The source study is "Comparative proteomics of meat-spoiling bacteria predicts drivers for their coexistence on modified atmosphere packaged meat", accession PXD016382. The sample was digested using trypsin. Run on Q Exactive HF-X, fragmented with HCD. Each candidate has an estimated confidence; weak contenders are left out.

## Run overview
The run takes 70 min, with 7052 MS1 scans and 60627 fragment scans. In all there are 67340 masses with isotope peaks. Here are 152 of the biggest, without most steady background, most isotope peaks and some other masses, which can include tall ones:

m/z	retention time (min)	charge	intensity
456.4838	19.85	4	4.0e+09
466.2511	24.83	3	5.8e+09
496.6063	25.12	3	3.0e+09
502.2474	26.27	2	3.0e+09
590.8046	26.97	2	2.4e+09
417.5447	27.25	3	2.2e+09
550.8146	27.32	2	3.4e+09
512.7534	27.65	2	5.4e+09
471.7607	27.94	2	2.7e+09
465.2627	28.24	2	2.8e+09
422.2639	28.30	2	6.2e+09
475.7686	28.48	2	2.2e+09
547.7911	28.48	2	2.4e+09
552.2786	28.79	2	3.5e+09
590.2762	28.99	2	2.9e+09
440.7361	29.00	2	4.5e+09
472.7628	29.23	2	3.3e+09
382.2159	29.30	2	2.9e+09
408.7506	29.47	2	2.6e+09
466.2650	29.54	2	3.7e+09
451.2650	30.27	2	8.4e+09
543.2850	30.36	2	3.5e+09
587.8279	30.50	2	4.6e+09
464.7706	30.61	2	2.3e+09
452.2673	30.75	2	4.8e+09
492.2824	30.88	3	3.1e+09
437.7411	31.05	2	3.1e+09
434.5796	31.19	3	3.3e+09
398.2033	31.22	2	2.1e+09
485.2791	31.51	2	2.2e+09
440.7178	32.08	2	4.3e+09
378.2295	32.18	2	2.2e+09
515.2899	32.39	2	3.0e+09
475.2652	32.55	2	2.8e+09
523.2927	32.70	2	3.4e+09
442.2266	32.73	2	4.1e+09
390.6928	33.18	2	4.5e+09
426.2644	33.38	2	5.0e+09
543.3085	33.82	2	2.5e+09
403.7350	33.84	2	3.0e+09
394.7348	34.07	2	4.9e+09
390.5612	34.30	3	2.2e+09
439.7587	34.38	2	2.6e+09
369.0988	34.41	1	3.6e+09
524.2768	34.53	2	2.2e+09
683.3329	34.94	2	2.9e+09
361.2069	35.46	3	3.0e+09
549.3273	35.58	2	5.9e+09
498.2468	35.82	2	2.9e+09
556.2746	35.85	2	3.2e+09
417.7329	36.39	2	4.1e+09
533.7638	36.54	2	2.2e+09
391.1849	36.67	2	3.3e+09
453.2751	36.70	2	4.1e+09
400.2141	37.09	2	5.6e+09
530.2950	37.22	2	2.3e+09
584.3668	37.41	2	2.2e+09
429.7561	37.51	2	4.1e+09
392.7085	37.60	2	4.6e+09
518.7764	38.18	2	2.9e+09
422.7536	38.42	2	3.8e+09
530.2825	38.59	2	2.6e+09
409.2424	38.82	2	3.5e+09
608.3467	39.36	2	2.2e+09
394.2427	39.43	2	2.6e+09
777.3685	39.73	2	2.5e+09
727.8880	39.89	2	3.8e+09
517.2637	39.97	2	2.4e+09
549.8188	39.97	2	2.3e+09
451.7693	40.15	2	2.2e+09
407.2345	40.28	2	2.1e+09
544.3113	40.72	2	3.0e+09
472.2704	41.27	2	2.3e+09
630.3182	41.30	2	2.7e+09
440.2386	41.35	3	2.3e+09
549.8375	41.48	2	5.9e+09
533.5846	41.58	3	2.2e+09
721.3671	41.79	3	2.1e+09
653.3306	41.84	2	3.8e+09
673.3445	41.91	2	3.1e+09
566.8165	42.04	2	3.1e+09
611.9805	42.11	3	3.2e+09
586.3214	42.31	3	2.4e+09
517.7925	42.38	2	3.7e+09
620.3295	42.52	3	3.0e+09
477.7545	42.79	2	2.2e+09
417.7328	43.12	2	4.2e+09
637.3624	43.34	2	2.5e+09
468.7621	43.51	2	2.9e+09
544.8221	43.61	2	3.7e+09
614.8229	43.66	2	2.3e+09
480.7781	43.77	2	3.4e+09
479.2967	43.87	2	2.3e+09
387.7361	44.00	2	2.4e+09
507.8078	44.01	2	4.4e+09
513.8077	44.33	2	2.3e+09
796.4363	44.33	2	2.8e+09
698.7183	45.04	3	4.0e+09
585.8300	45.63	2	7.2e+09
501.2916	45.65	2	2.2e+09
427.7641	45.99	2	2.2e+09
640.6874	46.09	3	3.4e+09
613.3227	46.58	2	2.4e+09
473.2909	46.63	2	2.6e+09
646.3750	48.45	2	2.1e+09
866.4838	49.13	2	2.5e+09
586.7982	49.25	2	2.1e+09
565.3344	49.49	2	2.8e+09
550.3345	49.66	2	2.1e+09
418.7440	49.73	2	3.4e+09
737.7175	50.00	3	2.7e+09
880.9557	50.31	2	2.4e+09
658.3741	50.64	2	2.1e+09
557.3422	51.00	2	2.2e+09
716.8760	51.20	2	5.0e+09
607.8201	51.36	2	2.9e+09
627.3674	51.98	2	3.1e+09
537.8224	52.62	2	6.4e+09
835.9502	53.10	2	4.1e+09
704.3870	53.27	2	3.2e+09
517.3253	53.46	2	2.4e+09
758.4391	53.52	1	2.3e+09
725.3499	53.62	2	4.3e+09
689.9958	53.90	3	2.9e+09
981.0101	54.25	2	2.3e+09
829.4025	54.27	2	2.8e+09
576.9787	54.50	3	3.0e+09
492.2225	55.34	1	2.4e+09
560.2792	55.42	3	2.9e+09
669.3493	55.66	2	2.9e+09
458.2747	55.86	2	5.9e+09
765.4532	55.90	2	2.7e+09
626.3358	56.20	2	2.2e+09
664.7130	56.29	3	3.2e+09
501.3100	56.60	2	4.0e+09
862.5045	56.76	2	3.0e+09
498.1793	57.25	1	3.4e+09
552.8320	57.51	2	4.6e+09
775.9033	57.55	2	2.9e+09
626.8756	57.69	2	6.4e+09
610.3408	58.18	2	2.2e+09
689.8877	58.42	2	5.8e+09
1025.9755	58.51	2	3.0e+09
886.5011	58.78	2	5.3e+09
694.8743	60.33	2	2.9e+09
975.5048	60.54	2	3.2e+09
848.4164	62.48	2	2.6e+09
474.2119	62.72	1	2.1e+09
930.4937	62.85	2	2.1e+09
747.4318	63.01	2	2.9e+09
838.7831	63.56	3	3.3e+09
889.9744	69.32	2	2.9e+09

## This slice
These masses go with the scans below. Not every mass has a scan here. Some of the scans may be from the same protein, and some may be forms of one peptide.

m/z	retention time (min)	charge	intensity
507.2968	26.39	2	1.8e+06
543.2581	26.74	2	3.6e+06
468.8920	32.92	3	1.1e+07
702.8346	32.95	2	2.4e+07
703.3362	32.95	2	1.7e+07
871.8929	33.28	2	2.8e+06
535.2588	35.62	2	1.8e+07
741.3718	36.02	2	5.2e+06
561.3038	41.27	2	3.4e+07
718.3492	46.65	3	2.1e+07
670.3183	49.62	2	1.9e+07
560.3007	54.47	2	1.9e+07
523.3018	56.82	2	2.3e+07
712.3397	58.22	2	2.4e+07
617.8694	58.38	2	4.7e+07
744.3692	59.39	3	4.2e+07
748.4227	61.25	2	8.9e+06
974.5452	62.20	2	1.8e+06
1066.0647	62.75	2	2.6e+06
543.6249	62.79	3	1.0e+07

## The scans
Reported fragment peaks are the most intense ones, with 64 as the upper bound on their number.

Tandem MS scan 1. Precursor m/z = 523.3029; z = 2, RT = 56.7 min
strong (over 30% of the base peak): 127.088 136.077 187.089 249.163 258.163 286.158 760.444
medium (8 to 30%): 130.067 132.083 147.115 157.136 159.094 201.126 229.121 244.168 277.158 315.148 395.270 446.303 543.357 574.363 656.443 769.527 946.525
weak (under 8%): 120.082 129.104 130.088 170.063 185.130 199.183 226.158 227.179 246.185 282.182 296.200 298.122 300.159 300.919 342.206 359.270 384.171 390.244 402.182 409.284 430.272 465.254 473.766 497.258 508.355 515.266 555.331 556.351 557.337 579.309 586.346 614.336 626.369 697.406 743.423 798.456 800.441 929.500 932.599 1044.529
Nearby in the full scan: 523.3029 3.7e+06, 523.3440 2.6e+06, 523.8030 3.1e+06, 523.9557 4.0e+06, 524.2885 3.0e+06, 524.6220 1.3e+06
Explained peaks: no assignments
Call: unassigned

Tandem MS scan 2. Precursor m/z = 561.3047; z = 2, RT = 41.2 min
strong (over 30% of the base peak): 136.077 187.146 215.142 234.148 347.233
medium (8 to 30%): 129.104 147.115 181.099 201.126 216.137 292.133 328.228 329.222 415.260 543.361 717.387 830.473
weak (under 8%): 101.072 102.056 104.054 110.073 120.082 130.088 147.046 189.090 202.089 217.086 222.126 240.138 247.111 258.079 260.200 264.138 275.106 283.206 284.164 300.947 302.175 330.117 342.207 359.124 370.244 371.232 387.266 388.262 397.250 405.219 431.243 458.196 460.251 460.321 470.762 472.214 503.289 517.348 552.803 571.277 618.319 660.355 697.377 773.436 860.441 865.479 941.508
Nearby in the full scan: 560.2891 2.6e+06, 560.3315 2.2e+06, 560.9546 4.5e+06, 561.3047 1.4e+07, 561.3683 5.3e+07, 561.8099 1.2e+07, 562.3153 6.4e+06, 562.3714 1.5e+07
Explained peaks: 147.115 (y1) | 260.200 (y2) | 388.262 (y3) | 503.289 (y4) | 618.319 (y5) | 717.387 (y6) | 830.473 (y7) | 292.133 (b2) | 405.219 (b3) | 129.104 (y1-H2O) | 130.088 (y1-NH3) | 371.232 (y3-NH3) | 941.508 (y8-NH3) | 470.762 (y8-H2O^2+) | 275.106 (b2-NH3) | 264.138 (a2) | 359.124 (int. DDQ) | 458.196 (int. VDDQ) | 472.214 (int. DDQI) | 101.072 (imm(Q)) | 136.077 (imm(Y))
Call: YQLVDDQIK [0.99]

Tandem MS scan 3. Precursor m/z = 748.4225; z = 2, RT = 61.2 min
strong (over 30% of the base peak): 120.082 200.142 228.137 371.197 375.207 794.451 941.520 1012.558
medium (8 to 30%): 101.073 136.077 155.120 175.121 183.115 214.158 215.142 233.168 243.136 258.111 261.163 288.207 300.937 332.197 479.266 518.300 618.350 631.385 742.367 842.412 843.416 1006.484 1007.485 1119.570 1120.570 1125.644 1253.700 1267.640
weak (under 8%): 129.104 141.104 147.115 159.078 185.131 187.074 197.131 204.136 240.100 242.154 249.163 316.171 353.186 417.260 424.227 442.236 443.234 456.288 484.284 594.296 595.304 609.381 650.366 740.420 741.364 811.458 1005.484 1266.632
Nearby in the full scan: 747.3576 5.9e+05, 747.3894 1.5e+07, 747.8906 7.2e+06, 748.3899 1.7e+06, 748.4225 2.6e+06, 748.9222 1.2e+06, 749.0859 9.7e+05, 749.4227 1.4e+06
Explained peaks: 175.121 (y1) | 288.207 (y2) | 518.300 (y4) | 631.385 (y5) | 794.451 (y6) | 941.520 (y7) | 1012.558 (y8) | 1125.644 (y9) | 1253.700 (y10) | 243.136 (b2) | 371.197 (b3) | 484.284 (b4) | 618.350 (y10-H2O^2+) | 353.186 (b3-H2O) | 215.142 (a2) | 456.288 (a4) | 185.131 (int. IA) | 214.158 (int. QI-CO) | 240.100 (int. EQ-H2O) | 242.154 (int. QI) | 258.111 (int. EQ) | 424.227 (int. FYL) | 442.236 (int. EQIA) | 101.073 (imm(Q)) | 120.082 (imm(F)) | 136.077 (imm(Y))
Call: LEQIAFYLTELR [0.99]
Probably co-isolated: NIFLYTFDFQGK/2 at m/z 746.89, with 147.115 (y1) | 204.136 (y2) | 228.137 (b2) | 332.197 (y3) | 375.207 (b3) | 479.266 (y4) | 594.296 (y5) | 741.364 (y6) | 842.412 (y7) | 1005.484 (y8)

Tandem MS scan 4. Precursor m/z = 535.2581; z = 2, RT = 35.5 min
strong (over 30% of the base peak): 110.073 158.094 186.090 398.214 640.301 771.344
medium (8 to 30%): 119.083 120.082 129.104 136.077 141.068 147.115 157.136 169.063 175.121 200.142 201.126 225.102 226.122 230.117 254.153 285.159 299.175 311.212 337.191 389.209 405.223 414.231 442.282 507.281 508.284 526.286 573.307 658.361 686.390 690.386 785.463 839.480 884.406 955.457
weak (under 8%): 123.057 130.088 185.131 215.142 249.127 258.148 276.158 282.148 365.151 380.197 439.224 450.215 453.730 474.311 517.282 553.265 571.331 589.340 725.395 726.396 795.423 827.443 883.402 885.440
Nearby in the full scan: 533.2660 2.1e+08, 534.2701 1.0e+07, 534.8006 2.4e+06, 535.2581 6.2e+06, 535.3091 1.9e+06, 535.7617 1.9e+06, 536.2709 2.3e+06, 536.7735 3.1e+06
Explained peaks: 147.115 (y1) | 276.158 (y2) | 439.224 (y3) | 553.265 (y4) | 640.301 (y5) | 771.344 (y6) | 186.090 (b2) | 299.175 (b3) | 129.104 (y1-H2O) | 130.088 (y1-NH3) | 258.148 (y2-H2O) | 169.063 (b2-NH3) | 282.148 (b3-NH3) | 158.094 (a2) | 365.151 (int. SNY) | 136.077 (imm(Y))
Call: ANIMSNYEK [0.99]
Probably co-isolated: ELHTDVSLR/2 at m/z 535.29, with 175.121 (y1) | 380.197 (b3) | 474.311 (y4) | 589.340 (y5) | 690.386 (y6) | 827.443 (y7)

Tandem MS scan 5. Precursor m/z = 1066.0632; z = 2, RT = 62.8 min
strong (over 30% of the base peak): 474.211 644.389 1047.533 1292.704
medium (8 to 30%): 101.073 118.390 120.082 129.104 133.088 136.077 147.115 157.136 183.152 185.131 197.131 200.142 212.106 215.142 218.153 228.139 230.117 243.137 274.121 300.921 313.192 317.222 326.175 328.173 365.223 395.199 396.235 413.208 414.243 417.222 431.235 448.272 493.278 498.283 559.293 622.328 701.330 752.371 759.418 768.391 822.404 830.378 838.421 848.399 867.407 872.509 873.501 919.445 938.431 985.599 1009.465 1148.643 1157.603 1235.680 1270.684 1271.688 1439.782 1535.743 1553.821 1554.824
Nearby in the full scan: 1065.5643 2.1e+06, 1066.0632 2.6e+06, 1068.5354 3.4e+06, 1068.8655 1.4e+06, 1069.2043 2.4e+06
Explained peaks: 147.115 (y1) | 218.153 (y2) | 317.222 (y3) | 644.389 (y6) | 759.418 (y7) | 872.509 (y8) | 985.599 (y9) | 1148.643 (y10) | 1235.680 (y11) | 1292.704 (y12) | 1439.782 (y13) | 1553.821 (y14) | 185.131 (b2) | 313.192 (b3) | 414.243 (b4) | 838.421 (b7) | 129.104 (y1-H2O) | 200.142 (y2-H2O) | 431.235 (y4-NH3) | 559.293 (b5-H2O) | 157.136 (a2) | 326.175 (int. LDP) | 328.173 (int. PVM) | 498.283 (int. PVMVA) | 101.073 (imm(Q)) | 120.082 (imm(F)) | 136.077 (imm(Y)) | 1554.824 (y14 isotope)
Call: ALQTYNFGSYILDPVMVAK as its M+1 isotope [0.90]

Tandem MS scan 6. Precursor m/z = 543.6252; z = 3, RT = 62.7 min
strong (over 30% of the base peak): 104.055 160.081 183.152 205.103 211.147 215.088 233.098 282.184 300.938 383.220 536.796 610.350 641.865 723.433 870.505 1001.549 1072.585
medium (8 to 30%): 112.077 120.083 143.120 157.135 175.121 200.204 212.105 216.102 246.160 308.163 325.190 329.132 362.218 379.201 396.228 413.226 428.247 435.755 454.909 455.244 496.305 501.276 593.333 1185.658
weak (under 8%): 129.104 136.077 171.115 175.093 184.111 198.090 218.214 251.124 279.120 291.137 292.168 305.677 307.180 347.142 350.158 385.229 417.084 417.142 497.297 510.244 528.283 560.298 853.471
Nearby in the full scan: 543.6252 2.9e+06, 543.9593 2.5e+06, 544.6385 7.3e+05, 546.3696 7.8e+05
Explained peaks: 175.121 (y1) | 246.160 (y2) | 383.220 (y3) | 496.305 (y4) | 610.350 (y5) | 305.677 (y5^2+) | 723.433 (y6) | 362.218 (y6^2+) | 870.505 (y7) | 435.755 (y7^2+) | 1001.549 (y8) | 501.276 (y8^2+) | 1072.585 (y9) | 536.796 (y9^2+) | 1185.658 (y10) | 593.333 (y10^2+) | 641.865 (y11^2+) | 428.247 (y11^3+) | 233.098 (b2) | 347.142 (b3) | 853.471 (y7-NH3) | 528.283 (y9-NH3^2+) | 215.088 (b2-H2O) | 329.132 (b3-H2O) | 205.103 (a2) | 183.152 (int. PI-CO) | 184.111 (int. NP-CO) | 198.090 (int. TN-H2O) | 211.147 (int. PI) | 212.105 (int. NP) | 216.102 (int. TN) | 251.124 (int. MF-CO) | 279.120 (int. MF) | 282.184 (int. PIA) | 325.190 (int. NPI) | 350.158 (int. AMF) | 396.228 (int. NPIA) | 413.226 (int. PIAM) | 560.298 (int. PIAMF) | 104.055 (imm(M)) | 120.083 (imm(F))
Call: MTNPIAMFLNIHAR [0.99]

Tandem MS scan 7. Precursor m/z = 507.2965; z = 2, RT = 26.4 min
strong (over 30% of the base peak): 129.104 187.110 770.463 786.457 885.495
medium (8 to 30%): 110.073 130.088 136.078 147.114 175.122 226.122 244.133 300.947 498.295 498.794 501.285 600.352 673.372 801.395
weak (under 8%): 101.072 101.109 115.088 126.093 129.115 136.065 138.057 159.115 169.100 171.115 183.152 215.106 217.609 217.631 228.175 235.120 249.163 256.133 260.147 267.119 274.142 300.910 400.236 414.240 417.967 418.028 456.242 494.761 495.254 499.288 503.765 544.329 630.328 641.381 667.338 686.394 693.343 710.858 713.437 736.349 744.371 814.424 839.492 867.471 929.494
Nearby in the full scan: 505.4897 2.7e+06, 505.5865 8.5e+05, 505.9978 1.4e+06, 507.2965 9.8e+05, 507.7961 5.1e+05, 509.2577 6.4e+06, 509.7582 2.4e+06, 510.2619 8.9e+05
Explained peaks: 175.122 (y1) | 400.236 (y3) | 501.285 (y4) | 600.352 (y5) | 713.437 (y6) | 770.463 (y7) | 885.495 (y8) | 244.133 (b2) | 414.240 (b4) | 226.122 (b2-H2O) | 101.109 (a1) | 498.295 (p-H2O^2+) | 101.072 (imm(Q)) | 129.115 (imm(R)) | 498.794 (p-H2O^2+ isotope)
Call: KN[+0.9840]GIVTPQR [0.99]

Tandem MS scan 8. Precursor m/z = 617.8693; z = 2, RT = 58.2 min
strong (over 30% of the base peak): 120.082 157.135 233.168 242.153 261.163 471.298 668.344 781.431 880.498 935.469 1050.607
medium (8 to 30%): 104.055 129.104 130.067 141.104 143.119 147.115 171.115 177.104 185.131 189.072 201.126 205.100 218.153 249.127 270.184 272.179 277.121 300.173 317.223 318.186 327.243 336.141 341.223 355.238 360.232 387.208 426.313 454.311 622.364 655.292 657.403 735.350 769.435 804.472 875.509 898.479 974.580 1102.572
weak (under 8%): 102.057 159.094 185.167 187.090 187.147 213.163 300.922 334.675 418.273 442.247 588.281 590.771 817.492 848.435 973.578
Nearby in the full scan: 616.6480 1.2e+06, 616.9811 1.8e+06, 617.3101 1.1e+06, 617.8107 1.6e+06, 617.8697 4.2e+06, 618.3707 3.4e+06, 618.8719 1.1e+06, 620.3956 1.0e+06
Explained peaks: 147.115 (y1) | 471.298 (y4) | 657.403 (y6) | 804.472 (y7) | 875.509 (y8) | 261.163 (b2) | 360.232 (b3) | 974.580 (b9) | 129.104 (y1-H2O) | 233.168 (a2) | 318.186 (int. FVA) | 120.082 (imm(F))
Call: LFVAFSVPLNK [0.99]
Probably co-isolated: MGFEFGFTVAK/2 at m/z 617.31, with 189.072 (b2) | 218.153 (y2) | 317.223 (y3) | 336.141 (b3) | 418.273 (y4) | 622.364 (y6) | 769.435 (y7) | 898.479 (y8) | 1102.572 (y10)

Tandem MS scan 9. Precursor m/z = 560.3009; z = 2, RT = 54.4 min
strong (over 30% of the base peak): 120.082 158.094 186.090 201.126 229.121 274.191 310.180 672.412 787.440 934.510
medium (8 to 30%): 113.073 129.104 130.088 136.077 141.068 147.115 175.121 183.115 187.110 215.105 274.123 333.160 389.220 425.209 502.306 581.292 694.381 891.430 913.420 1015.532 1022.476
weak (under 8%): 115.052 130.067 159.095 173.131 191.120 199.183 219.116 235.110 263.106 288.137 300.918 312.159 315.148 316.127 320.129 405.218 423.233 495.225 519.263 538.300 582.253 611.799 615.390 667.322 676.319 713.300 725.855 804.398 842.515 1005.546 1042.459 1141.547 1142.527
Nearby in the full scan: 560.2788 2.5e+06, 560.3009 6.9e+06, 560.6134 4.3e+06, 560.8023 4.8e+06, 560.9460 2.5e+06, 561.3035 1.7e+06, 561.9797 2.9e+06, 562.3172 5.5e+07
Explained peaks: 175.121 (y1) | 274.191 (y2) | 389.220 (y3) | 502.306 (y4) | 615.390 (y5) | 672.412 (y6) | 787.440 (y7) | 934.510 (y8) | 1005.546 (y9) | 186.090 (b2) | 333.160 (b3) | 315.148 (b3-H2O) | 158.094 (a2) | 187.110 (int. DV-CO) | 191.120 (int. AF-CO) | 201.126 (int. LD-CO) | 215.105 (int. DV) | 219.116 (int. AF) | 229.121 (int. LD) | 235.110 (int. FD-CO) | 263.106 (int. FD) | 320.129 (int. FDG) | 120.082 (imm(F))
Call: NAFDGILDVR [0.99]

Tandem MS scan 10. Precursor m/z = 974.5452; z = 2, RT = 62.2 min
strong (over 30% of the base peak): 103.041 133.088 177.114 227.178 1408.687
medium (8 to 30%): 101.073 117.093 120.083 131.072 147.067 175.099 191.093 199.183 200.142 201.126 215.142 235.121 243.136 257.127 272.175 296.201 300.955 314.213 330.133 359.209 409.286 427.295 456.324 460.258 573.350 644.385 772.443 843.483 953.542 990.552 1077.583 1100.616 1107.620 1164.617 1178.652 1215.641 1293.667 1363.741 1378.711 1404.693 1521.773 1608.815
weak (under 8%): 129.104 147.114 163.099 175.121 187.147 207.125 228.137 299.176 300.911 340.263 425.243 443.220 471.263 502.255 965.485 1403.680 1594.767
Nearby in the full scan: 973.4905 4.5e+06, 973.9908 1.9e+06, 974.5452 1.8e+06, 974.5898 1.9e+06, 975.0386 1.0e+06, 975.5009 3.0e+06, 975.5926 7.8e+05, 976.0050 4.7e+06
Explained peaks: 175.121 (y1) | 272.175 (y2) | 359.209 (y3) | 460.258 (y4) | 573.350 (y5) | 644.385 (y6) | 772.443 (y7) | 843.483 (y8) | 990.552 (y9) | 1077.583 (y10) | 1164.617 (y11) | 1293.667 (y12) | 1408.687 (y13) | 1521.773 (y14) | 1608.815 (y15) | 227.178 (b2) | 340.263 (b3) | 427.295 (b4) | 409.286 (b4-H2O) | 199.183 (a2) | 296.201 (int. LLS-H2O) | 314.213 (int. LLS) | 101.073 (imm(Q)) | 120.083 (imm(F))
Call: LLLSLDESSFAQALTSPR [0.90]
Probably co-isolated: ELLSEYDFPGDDIPVLK/2 at m/z 975.49, with 147.114 (y1) | 243.136 (b2) | 456.324 (y4) | 953.542 (y9) | 1100.616 (y10) | 1215.641 (y11) | 1378.711 (y12)

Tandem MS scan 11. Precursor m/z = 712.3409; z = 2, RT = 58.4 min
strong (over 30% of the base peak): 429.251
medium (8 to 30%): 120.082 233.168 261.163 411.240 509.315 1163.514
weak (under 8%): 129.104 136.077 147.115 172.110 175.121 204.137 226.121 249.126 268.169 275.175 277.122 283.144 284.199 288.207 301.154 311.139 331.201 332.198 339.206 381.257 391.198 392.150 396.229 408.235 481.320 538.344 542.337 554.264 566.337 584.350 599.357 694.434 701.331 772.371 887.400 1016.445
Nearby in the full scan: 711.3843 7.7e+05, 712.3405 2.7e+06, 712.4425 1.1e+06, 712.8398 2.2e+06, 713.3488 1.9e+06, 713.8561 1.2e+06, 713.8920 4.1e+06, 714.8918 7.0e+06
Explained peaks: 175.121 (y1) | 391.198 (y3) | 554.264 (y4) | 701.331 (y5) | 772.371 (y6) | 887.400 (y7) | 1016.445 (y8) | 1163.514 (y9) | 261.163 (b2) | 408.235 (b3) | 233.168 (a2) | 392.150 (int. FED) | 120.082 (imm(F)) | 136.077 (imm(Y))
Call: FLFEDAFYSER [0.99]

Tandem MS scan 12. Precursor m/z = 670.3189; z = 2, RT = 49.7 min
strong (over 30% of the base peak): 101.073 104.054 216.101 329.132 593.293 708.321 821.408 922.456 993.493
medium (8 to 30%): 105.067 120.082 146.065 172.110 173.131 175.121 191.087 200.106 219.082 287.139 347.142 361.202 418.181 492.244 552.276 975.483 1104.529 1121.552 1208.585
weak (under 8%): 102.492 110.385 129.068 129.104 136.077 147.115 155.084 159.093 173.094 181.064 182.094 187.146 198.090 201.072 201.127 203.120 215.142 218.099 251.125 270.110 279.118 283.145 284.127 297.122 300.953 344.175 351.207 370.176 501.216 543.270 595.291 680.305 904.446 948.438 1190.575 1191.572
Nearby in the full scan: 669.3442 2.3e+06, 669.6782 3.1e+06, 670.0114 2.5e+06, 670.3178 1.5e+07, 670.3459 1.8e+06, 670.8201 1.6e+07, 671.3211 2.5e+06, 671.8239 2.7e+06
Explained peaks: 175.121 (y1) | 361.202 (y2) | 492.244 (y3) | 593.293 (y4) | 708.321 (y5) | 821.408 (y6) | 922.456 (y7) | 993.493 (y8) | 1121.552 (y9) | 1208.585 (y10) | 219.082 (b2) | 347.142 (b3) | 418.181 (b4) | 344.175 (y2-NH3) | 904.446 (y7-H2O) | 975.483 (y8-H2O) | 1104.529 (y9-NH3) | 552.276 (y9-H2O^2+) | 1190.575 (y10-H2O) | 201.072 (b2-H2O) | 329.132 (b3-H2O) | 501.216 (b5-H2O) | 191.087 (a2) | 155.084 (int. AT-H2O) | 172.110 (int. QA-CO) | 173.094 (int. AT) | 187.146 (int. TL-CO) | 198.090 (int. SQ-H2O) | 200.106 (int. QA) | 215.142 (int. TL) | 216.101 (int. SQ) | 287.139 (int. SQA) | 101.073 (imm(Q)) | 104.054 (imm(M)) | 159.093 (imm(W)) | 1191.572 (y10-H2O isotope)
Call: MSQATLDTMWR [0.99]

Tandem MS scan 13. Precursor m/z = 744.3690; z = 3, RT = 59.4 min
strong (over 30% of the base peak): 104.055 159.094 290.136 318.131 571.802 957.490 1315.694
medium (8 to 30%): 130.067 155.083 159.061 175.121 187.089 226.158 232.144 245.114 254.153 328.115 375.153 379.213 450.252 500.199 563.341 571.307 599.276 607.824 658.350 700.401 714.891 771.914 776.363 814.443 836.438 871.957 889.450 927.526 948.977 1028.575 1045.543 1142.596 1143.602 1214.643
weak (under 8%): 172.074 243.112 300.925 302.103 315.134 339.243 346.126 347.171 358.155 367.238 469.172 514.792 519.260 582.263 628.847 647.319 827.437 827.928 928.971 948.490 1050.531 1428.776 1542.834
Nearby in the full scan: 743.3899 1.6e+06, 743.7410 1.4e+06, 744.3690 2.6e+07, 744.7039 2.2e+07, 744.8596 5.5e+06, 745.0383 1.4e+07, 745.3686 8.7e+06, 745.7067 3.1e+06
Explained peaks: 175.121 (y1) | 379.213 (y3) | 450.252 (y4) | 563.341 (y5) | 700.401 (y6) | 814.443 (y7) | 927.526 (y8) | 1028.575 (y9) | 514.792 (y9^2+) | 1143.602 (y10) | 1214.643 (y11) | 607.824 (y11^2+) | 1315.694 (y12) | 658.350 (y12^2+) | 1428.776 (y13) | 714.891 (y13^2+) | 1542.834 (y14) | 771.914 (y14^2+) | 836.438 (y15^2+) | 871.957 (y16^2+) | 928.971 (y17^2+) | 957.490 (y18^2+) | 1050.531 (y19^2+) | 318.131 (b2) | 375.153 (b3) | 827.437 (y15-H2O^2+) | 827.928 (y15-NH3^2+) | 948.490 (y18-H2O^2+) | 948.977 (y18-NH3^2+) | 290.136 (a2) | 172.074 (int. GN) | 243.112 (int. GNA) | 315.134 (int. NAE) | 358.155 (int. WGN) | 104.055 (imm(M)) | 159.094 (imm(W))
Call: MWGNAENLTADTLNHLAGFR [0.99]

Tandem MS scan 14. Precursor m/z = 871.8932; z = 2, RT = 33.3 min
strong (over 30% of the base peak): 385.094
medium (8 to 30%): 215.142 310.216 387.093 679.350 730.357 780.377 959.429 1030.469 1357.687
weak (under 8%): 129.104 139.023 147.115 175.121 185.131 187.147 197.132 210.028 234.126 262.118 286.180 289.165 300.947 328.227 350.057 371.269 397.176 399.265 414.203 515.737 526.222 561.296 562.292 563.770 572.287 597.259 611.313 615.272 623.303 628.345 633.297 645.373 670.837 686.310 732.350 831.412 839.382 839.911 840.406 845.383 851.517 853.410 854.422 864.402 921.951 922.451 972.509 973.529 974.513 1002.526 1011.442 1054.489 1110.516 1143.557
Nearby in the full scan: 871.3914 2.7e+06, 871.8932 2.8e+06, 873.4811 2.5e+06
Explained peaks: 147.115 (y1) | 561.296 (y5) | 864.402 (y8) | 1011.442 (y9) | 1110.516 (y10) | 262.118 (b2) | 732.350 (b6) | 129.104 (y1-H2O) | 234.126 (a2)
Call: NFDQQVM[+15.9949]SSEPTSEK [0.90]

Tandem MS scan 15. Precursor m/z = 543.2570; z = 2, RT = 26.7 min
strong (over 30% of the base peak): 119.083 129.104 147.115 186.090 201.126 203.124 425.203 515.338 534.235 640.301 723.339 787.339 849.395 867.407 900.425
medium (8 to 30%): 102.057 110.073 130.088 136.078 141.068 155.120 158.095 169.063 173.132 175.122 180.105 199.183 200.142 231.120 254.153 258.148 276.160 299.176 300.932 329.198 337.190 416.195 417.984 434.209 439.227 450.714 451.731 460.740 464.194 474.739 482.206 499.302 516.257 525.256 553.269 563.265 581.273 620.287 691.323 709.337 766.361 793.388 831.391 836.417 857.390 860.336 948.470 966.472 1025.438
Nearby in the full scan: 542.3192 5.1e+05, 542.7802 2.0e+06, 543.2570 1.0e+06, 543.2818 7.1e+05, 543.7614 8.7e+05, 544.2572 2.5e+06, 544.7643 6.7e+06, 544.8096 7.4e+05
Against scan 4, this peptide measures about 16.00 Da heavier. Recurring here: scan 4's b2, b3, y1, y2, y3, y4 and y5. Moved by the same mass: scan 4's y6 to 787.339.
Explained peaks: 147.115 (y1) | 276.160 (y2) | 439.227 (y3) | 553.269 (y4) | 640.301 (y5) | 787.339 (y6) | 900.425 (y7) | 450.714 (y7^2+) | 186.090 (b2) | 299.176 (b3) | 129.104 (y1-H2O) | 130.088 (y1-NH3) | 258.148 (y2-H2O) | 723.339 (y6-CH4SO) | 169.063 (b2-NH3) | 158.095 (a2) | 102.057 (imm(E)) | 136.078 (imm(Y))
Call: ANIM[+15.9949]SNYEK [0.99]

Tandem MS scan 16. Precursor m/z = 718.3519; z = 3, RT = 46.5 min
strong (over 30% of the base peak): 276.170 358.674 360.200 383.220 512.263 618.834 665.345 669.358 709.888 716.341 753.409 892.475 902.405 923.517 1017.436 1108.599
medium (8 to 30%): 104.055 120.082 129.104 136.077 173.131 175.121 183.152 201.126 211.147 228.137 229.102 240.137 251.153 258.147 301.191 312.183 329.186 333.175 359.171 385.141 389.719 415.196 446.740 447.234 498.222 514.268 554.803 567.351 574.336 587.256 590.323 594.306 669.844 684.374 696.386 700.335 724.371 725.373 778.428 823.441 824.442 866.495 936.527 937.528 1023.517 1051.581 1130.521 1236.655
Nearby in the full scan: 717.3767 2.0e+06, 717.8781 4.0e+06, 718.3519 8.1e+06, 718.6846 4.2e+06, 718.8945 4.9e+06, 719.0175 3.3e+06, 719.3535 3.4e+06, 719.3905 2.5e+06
Explained peaks: 175.121 (y1) | 276.170 (y2) | 716.341 (y6) | 358.674 (y6^2+) | 902.405 (y8) | 1017.436 (y9) | 1130.521 (y10) | 251.153 (b2) | 594.306 (b6) | 665.345 (b7) | 333.175 (b7^2+) | 778.428 (b8) | 389.719 (b8^2+) | 892.475 (b9) | 446.740 (b9^2+) | 1023.517 (b10) | 512.263 (b10^2+) | 329.186 (int. ISAG) | 104.055 (imm(M))
Call: HISAGQALNMLDGEPNNDTR [0.99]

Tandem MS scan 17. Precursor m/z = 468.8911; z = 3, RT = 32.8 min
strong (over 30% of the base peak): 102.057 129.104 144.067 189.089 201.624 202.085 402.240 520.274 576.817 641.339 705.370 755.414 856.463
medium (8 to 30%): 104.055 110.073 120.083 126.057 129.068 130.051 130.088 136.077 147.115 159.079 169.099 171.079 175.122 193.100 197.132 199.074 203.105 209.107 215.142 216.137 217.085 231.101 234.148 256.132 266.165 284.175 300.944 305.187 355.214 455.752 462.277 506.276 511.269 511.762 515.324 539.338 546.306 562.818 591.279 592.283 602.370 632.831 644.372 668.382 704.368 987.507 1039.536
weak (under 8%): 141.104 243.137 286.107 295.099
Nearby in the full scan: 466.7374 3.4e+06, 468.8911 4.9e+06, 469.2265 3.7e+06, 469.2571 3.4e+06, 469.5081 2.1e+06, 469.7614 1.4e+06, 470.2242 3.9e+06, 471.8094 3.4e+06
Explained peaks: 147.115 (y1) | 284.175 (y2) | 355.214 (y3) | 539.338 (y5) | 668.382 (y6) | 755.414 (y7) | 856.463 (y8) | 217.085 (b2) | 129.104 (y1-H2O) | 130.088 (y1-NH3) | 266.165 (y2-H2O) | 199.074 (b2-H2O) | 189.089 (a2) | 102.057 (imm(E)) | 104.055 (imm(M)) | 110.073 (imm(H))
Call: DTANM[+15.9949]TSEALAHK [0.99]

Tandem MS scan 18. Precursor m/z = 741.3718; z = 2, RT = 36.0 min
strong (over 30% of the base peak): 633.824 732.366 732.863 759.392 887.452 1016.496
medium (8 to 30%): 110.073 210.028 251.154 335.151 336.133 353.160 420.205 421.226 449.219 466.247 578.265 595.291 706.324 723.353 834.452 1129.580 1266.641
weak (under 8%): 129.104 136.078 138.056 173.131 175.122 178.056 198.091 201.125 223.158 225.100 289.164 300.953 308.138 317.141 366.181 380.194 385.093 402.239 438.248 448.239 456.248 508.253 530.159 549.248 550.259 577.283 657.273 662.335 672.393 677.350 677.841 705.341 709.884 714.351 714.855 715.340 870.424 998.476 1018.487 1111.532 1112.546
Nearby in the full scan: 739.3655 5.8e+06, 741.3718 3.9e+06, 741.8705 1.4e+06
Explained peaks: 175.122 (y1) | 289.164 (y2) | 420.205 (y3) | 549.248 (y4) | 662.335 (y5) | 759.392 (y6) | 380.194 (y6^2+) | 887.452 (y7) | 1016.496 (y8) | 1129.580 (y9) | 1266.641 (y10) | 633.824 (y10^2+) | 677.350 (y11^2+) | 353.160 (b3) | 466.247 (b4) | 595.291 (b5) | 723.353 (b6) | 870.424 (y7-NH3) | 998.476 (y8-H2O) | 1112.546 (y9-NH3) | 198.091 (b2-H2O) | 335.151 (b3-H2O) | 336.133 (b3-NH3) | 448.239 (b4-H2O) | 449.219 (b4-NH3) | 577.283 (b5-H2O) | 578.265 (b5-NH3) | 705.341 (b6-H2O) | 706.324 (b6-NH3) | 438.248 (a4) | 732.366 (p-H2O^2+) | 732.863 (p-NH3^2+) | 223.158 (int. HL-CO) | 225.100 (int. SH) | 251.154 (int. HL) | 110.073 (imm(H))
Call: QSHLEQPLEMNR [0.99]

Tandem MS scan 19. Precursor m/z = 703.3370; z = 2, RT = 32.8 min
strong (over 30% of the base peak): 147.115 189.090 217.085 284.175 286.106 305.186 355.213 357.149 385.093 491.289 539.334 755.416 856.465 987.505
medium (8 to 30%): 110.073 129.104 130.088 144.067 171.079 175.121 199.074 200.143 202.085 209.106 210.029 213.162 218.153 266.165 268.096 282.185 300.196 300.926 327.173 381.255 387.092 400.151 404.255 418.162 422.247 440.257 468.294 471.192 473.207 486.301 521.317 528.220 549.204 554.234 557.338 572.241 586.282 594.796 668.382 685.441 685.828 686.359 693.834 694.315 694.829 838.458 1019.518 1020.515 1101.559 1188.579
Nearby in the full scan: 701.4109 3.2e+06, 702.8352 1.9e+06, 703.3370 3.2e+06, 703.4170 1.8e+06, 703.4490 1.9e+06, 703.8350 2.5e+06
Explained peaks: 147.115 (y1) | 284.175 (y2) | 355.213 (y3) | 468.294 (y4) | 539.334 (y5) | 668.382 (y6) | 755.416 (y7) | 856.465 (y8) | 1188.579 (y11) | 594.796 (y11^2+) | 217.085 (b2) | 549.204 (b5) | 129.104 (y1-H2O) | 130.088 (y1-NH3) | 266.165 (y2-H2O) | 838.458 (y8-H2O) | 586.282 (y11-NH3^2+) | 199.074 (b2-H2O) | 189.090 (a2) | 693.834 (p-H2O^2+) | 694.315 (p-NH3^2+) | 110.073 (imm(H))
Call: DTANM[+15.9949]TSEALAHK as its M+1 isotope [0.99]

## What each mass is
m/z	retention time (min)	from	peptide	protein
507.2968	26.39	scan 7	KN[+0.9840]GIVTPQR	M3 family oligoendopeptidase (A0AB35FXK4)
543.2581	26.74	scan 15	ANIM[+15.9949]SNYEK	M3 family oligoendopeptidase (A0AB35FXK4)
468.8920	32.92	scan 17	DTANM[+15.9949]TSEALAHK	M3 family oligoendopeptidase (A0AB35FXK4)
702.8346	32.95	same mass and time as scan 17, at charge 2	DTANM[+15.9949]TSEALAHK	M3 family oligoendopeptidase (A0AB35FXK4)
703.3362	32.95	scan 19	DTANM[+15.9949]TSEALAHK as its M+1 isotope	M3 family oligoendopeptidase (A0AB35FXK4)
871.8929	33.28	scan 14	NFDQQVM[+15.9949]SSEPTSEK	M3 family oligoendopeptidase (A0AB35FXK4)
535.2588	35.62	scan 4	ANIMSNYEK	M3 family oligoendopeptidase (A0AB35FXK4)
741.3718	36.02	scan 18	QSHLEQPLEMNR	M3 family oligoendopeptidase (A0AB35FXK4)
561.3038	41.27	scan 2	YQLVDDQIK	M3 family oligoendopeptidase (A0AB35FXK4)
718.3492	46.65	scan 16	HISAGQALNMLDGEPNNDTR	M3 family oligoendopeptidase (A0AB35FXK4)
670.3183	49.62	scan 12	MSQATLDTMWR	M3 family oligoendopeptidase (A0AB35FXK4)
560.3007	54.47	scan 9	NAFDGILDVR	M3 family oligoendopeptidase (A0AB35FXK4)
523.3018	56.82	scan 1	unassigned	-
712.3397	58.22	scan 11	FLFEDAFYSER	M3 family oligoendopeptidase (A0AB35FXK4)
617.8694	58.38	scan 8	LFVAFSVPLNK	M3 family oligoendopeptidase (A0AB35FXK4)
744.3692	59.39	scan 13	MWGNAENLTADTLNHLAGFR	M3 family oligoendopeptidase (A0AB35FXK4)
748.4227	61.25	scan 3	LEQIAFYLTELR	M3 family oligoendopeptidase (A0AB35FXK4)
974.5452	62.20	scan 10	LLLSLDESSFAQALTSPR	a variant or close relative of M3 family oligoendopeptidase (A0AB35FXK4)
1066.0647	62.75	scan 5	ALQTYNFGSYILDPVMVAK as its M+1 isotope	a variant or close relative of thiD
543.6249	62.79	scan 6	MTNPIAMFLNIHAR	M3 family oligoendopeptidase (A0AB35FXK4)

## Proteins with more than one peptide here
- Scans 2, 3, 4, 6, 7, 8, 9, 10, 11, 12, 13, 14, 15, 16, 17, 18 and 19: 15 peptides of M3 family oligoendopeptidase (KII88_02230, A0AB35FXK4) or of its close relatives.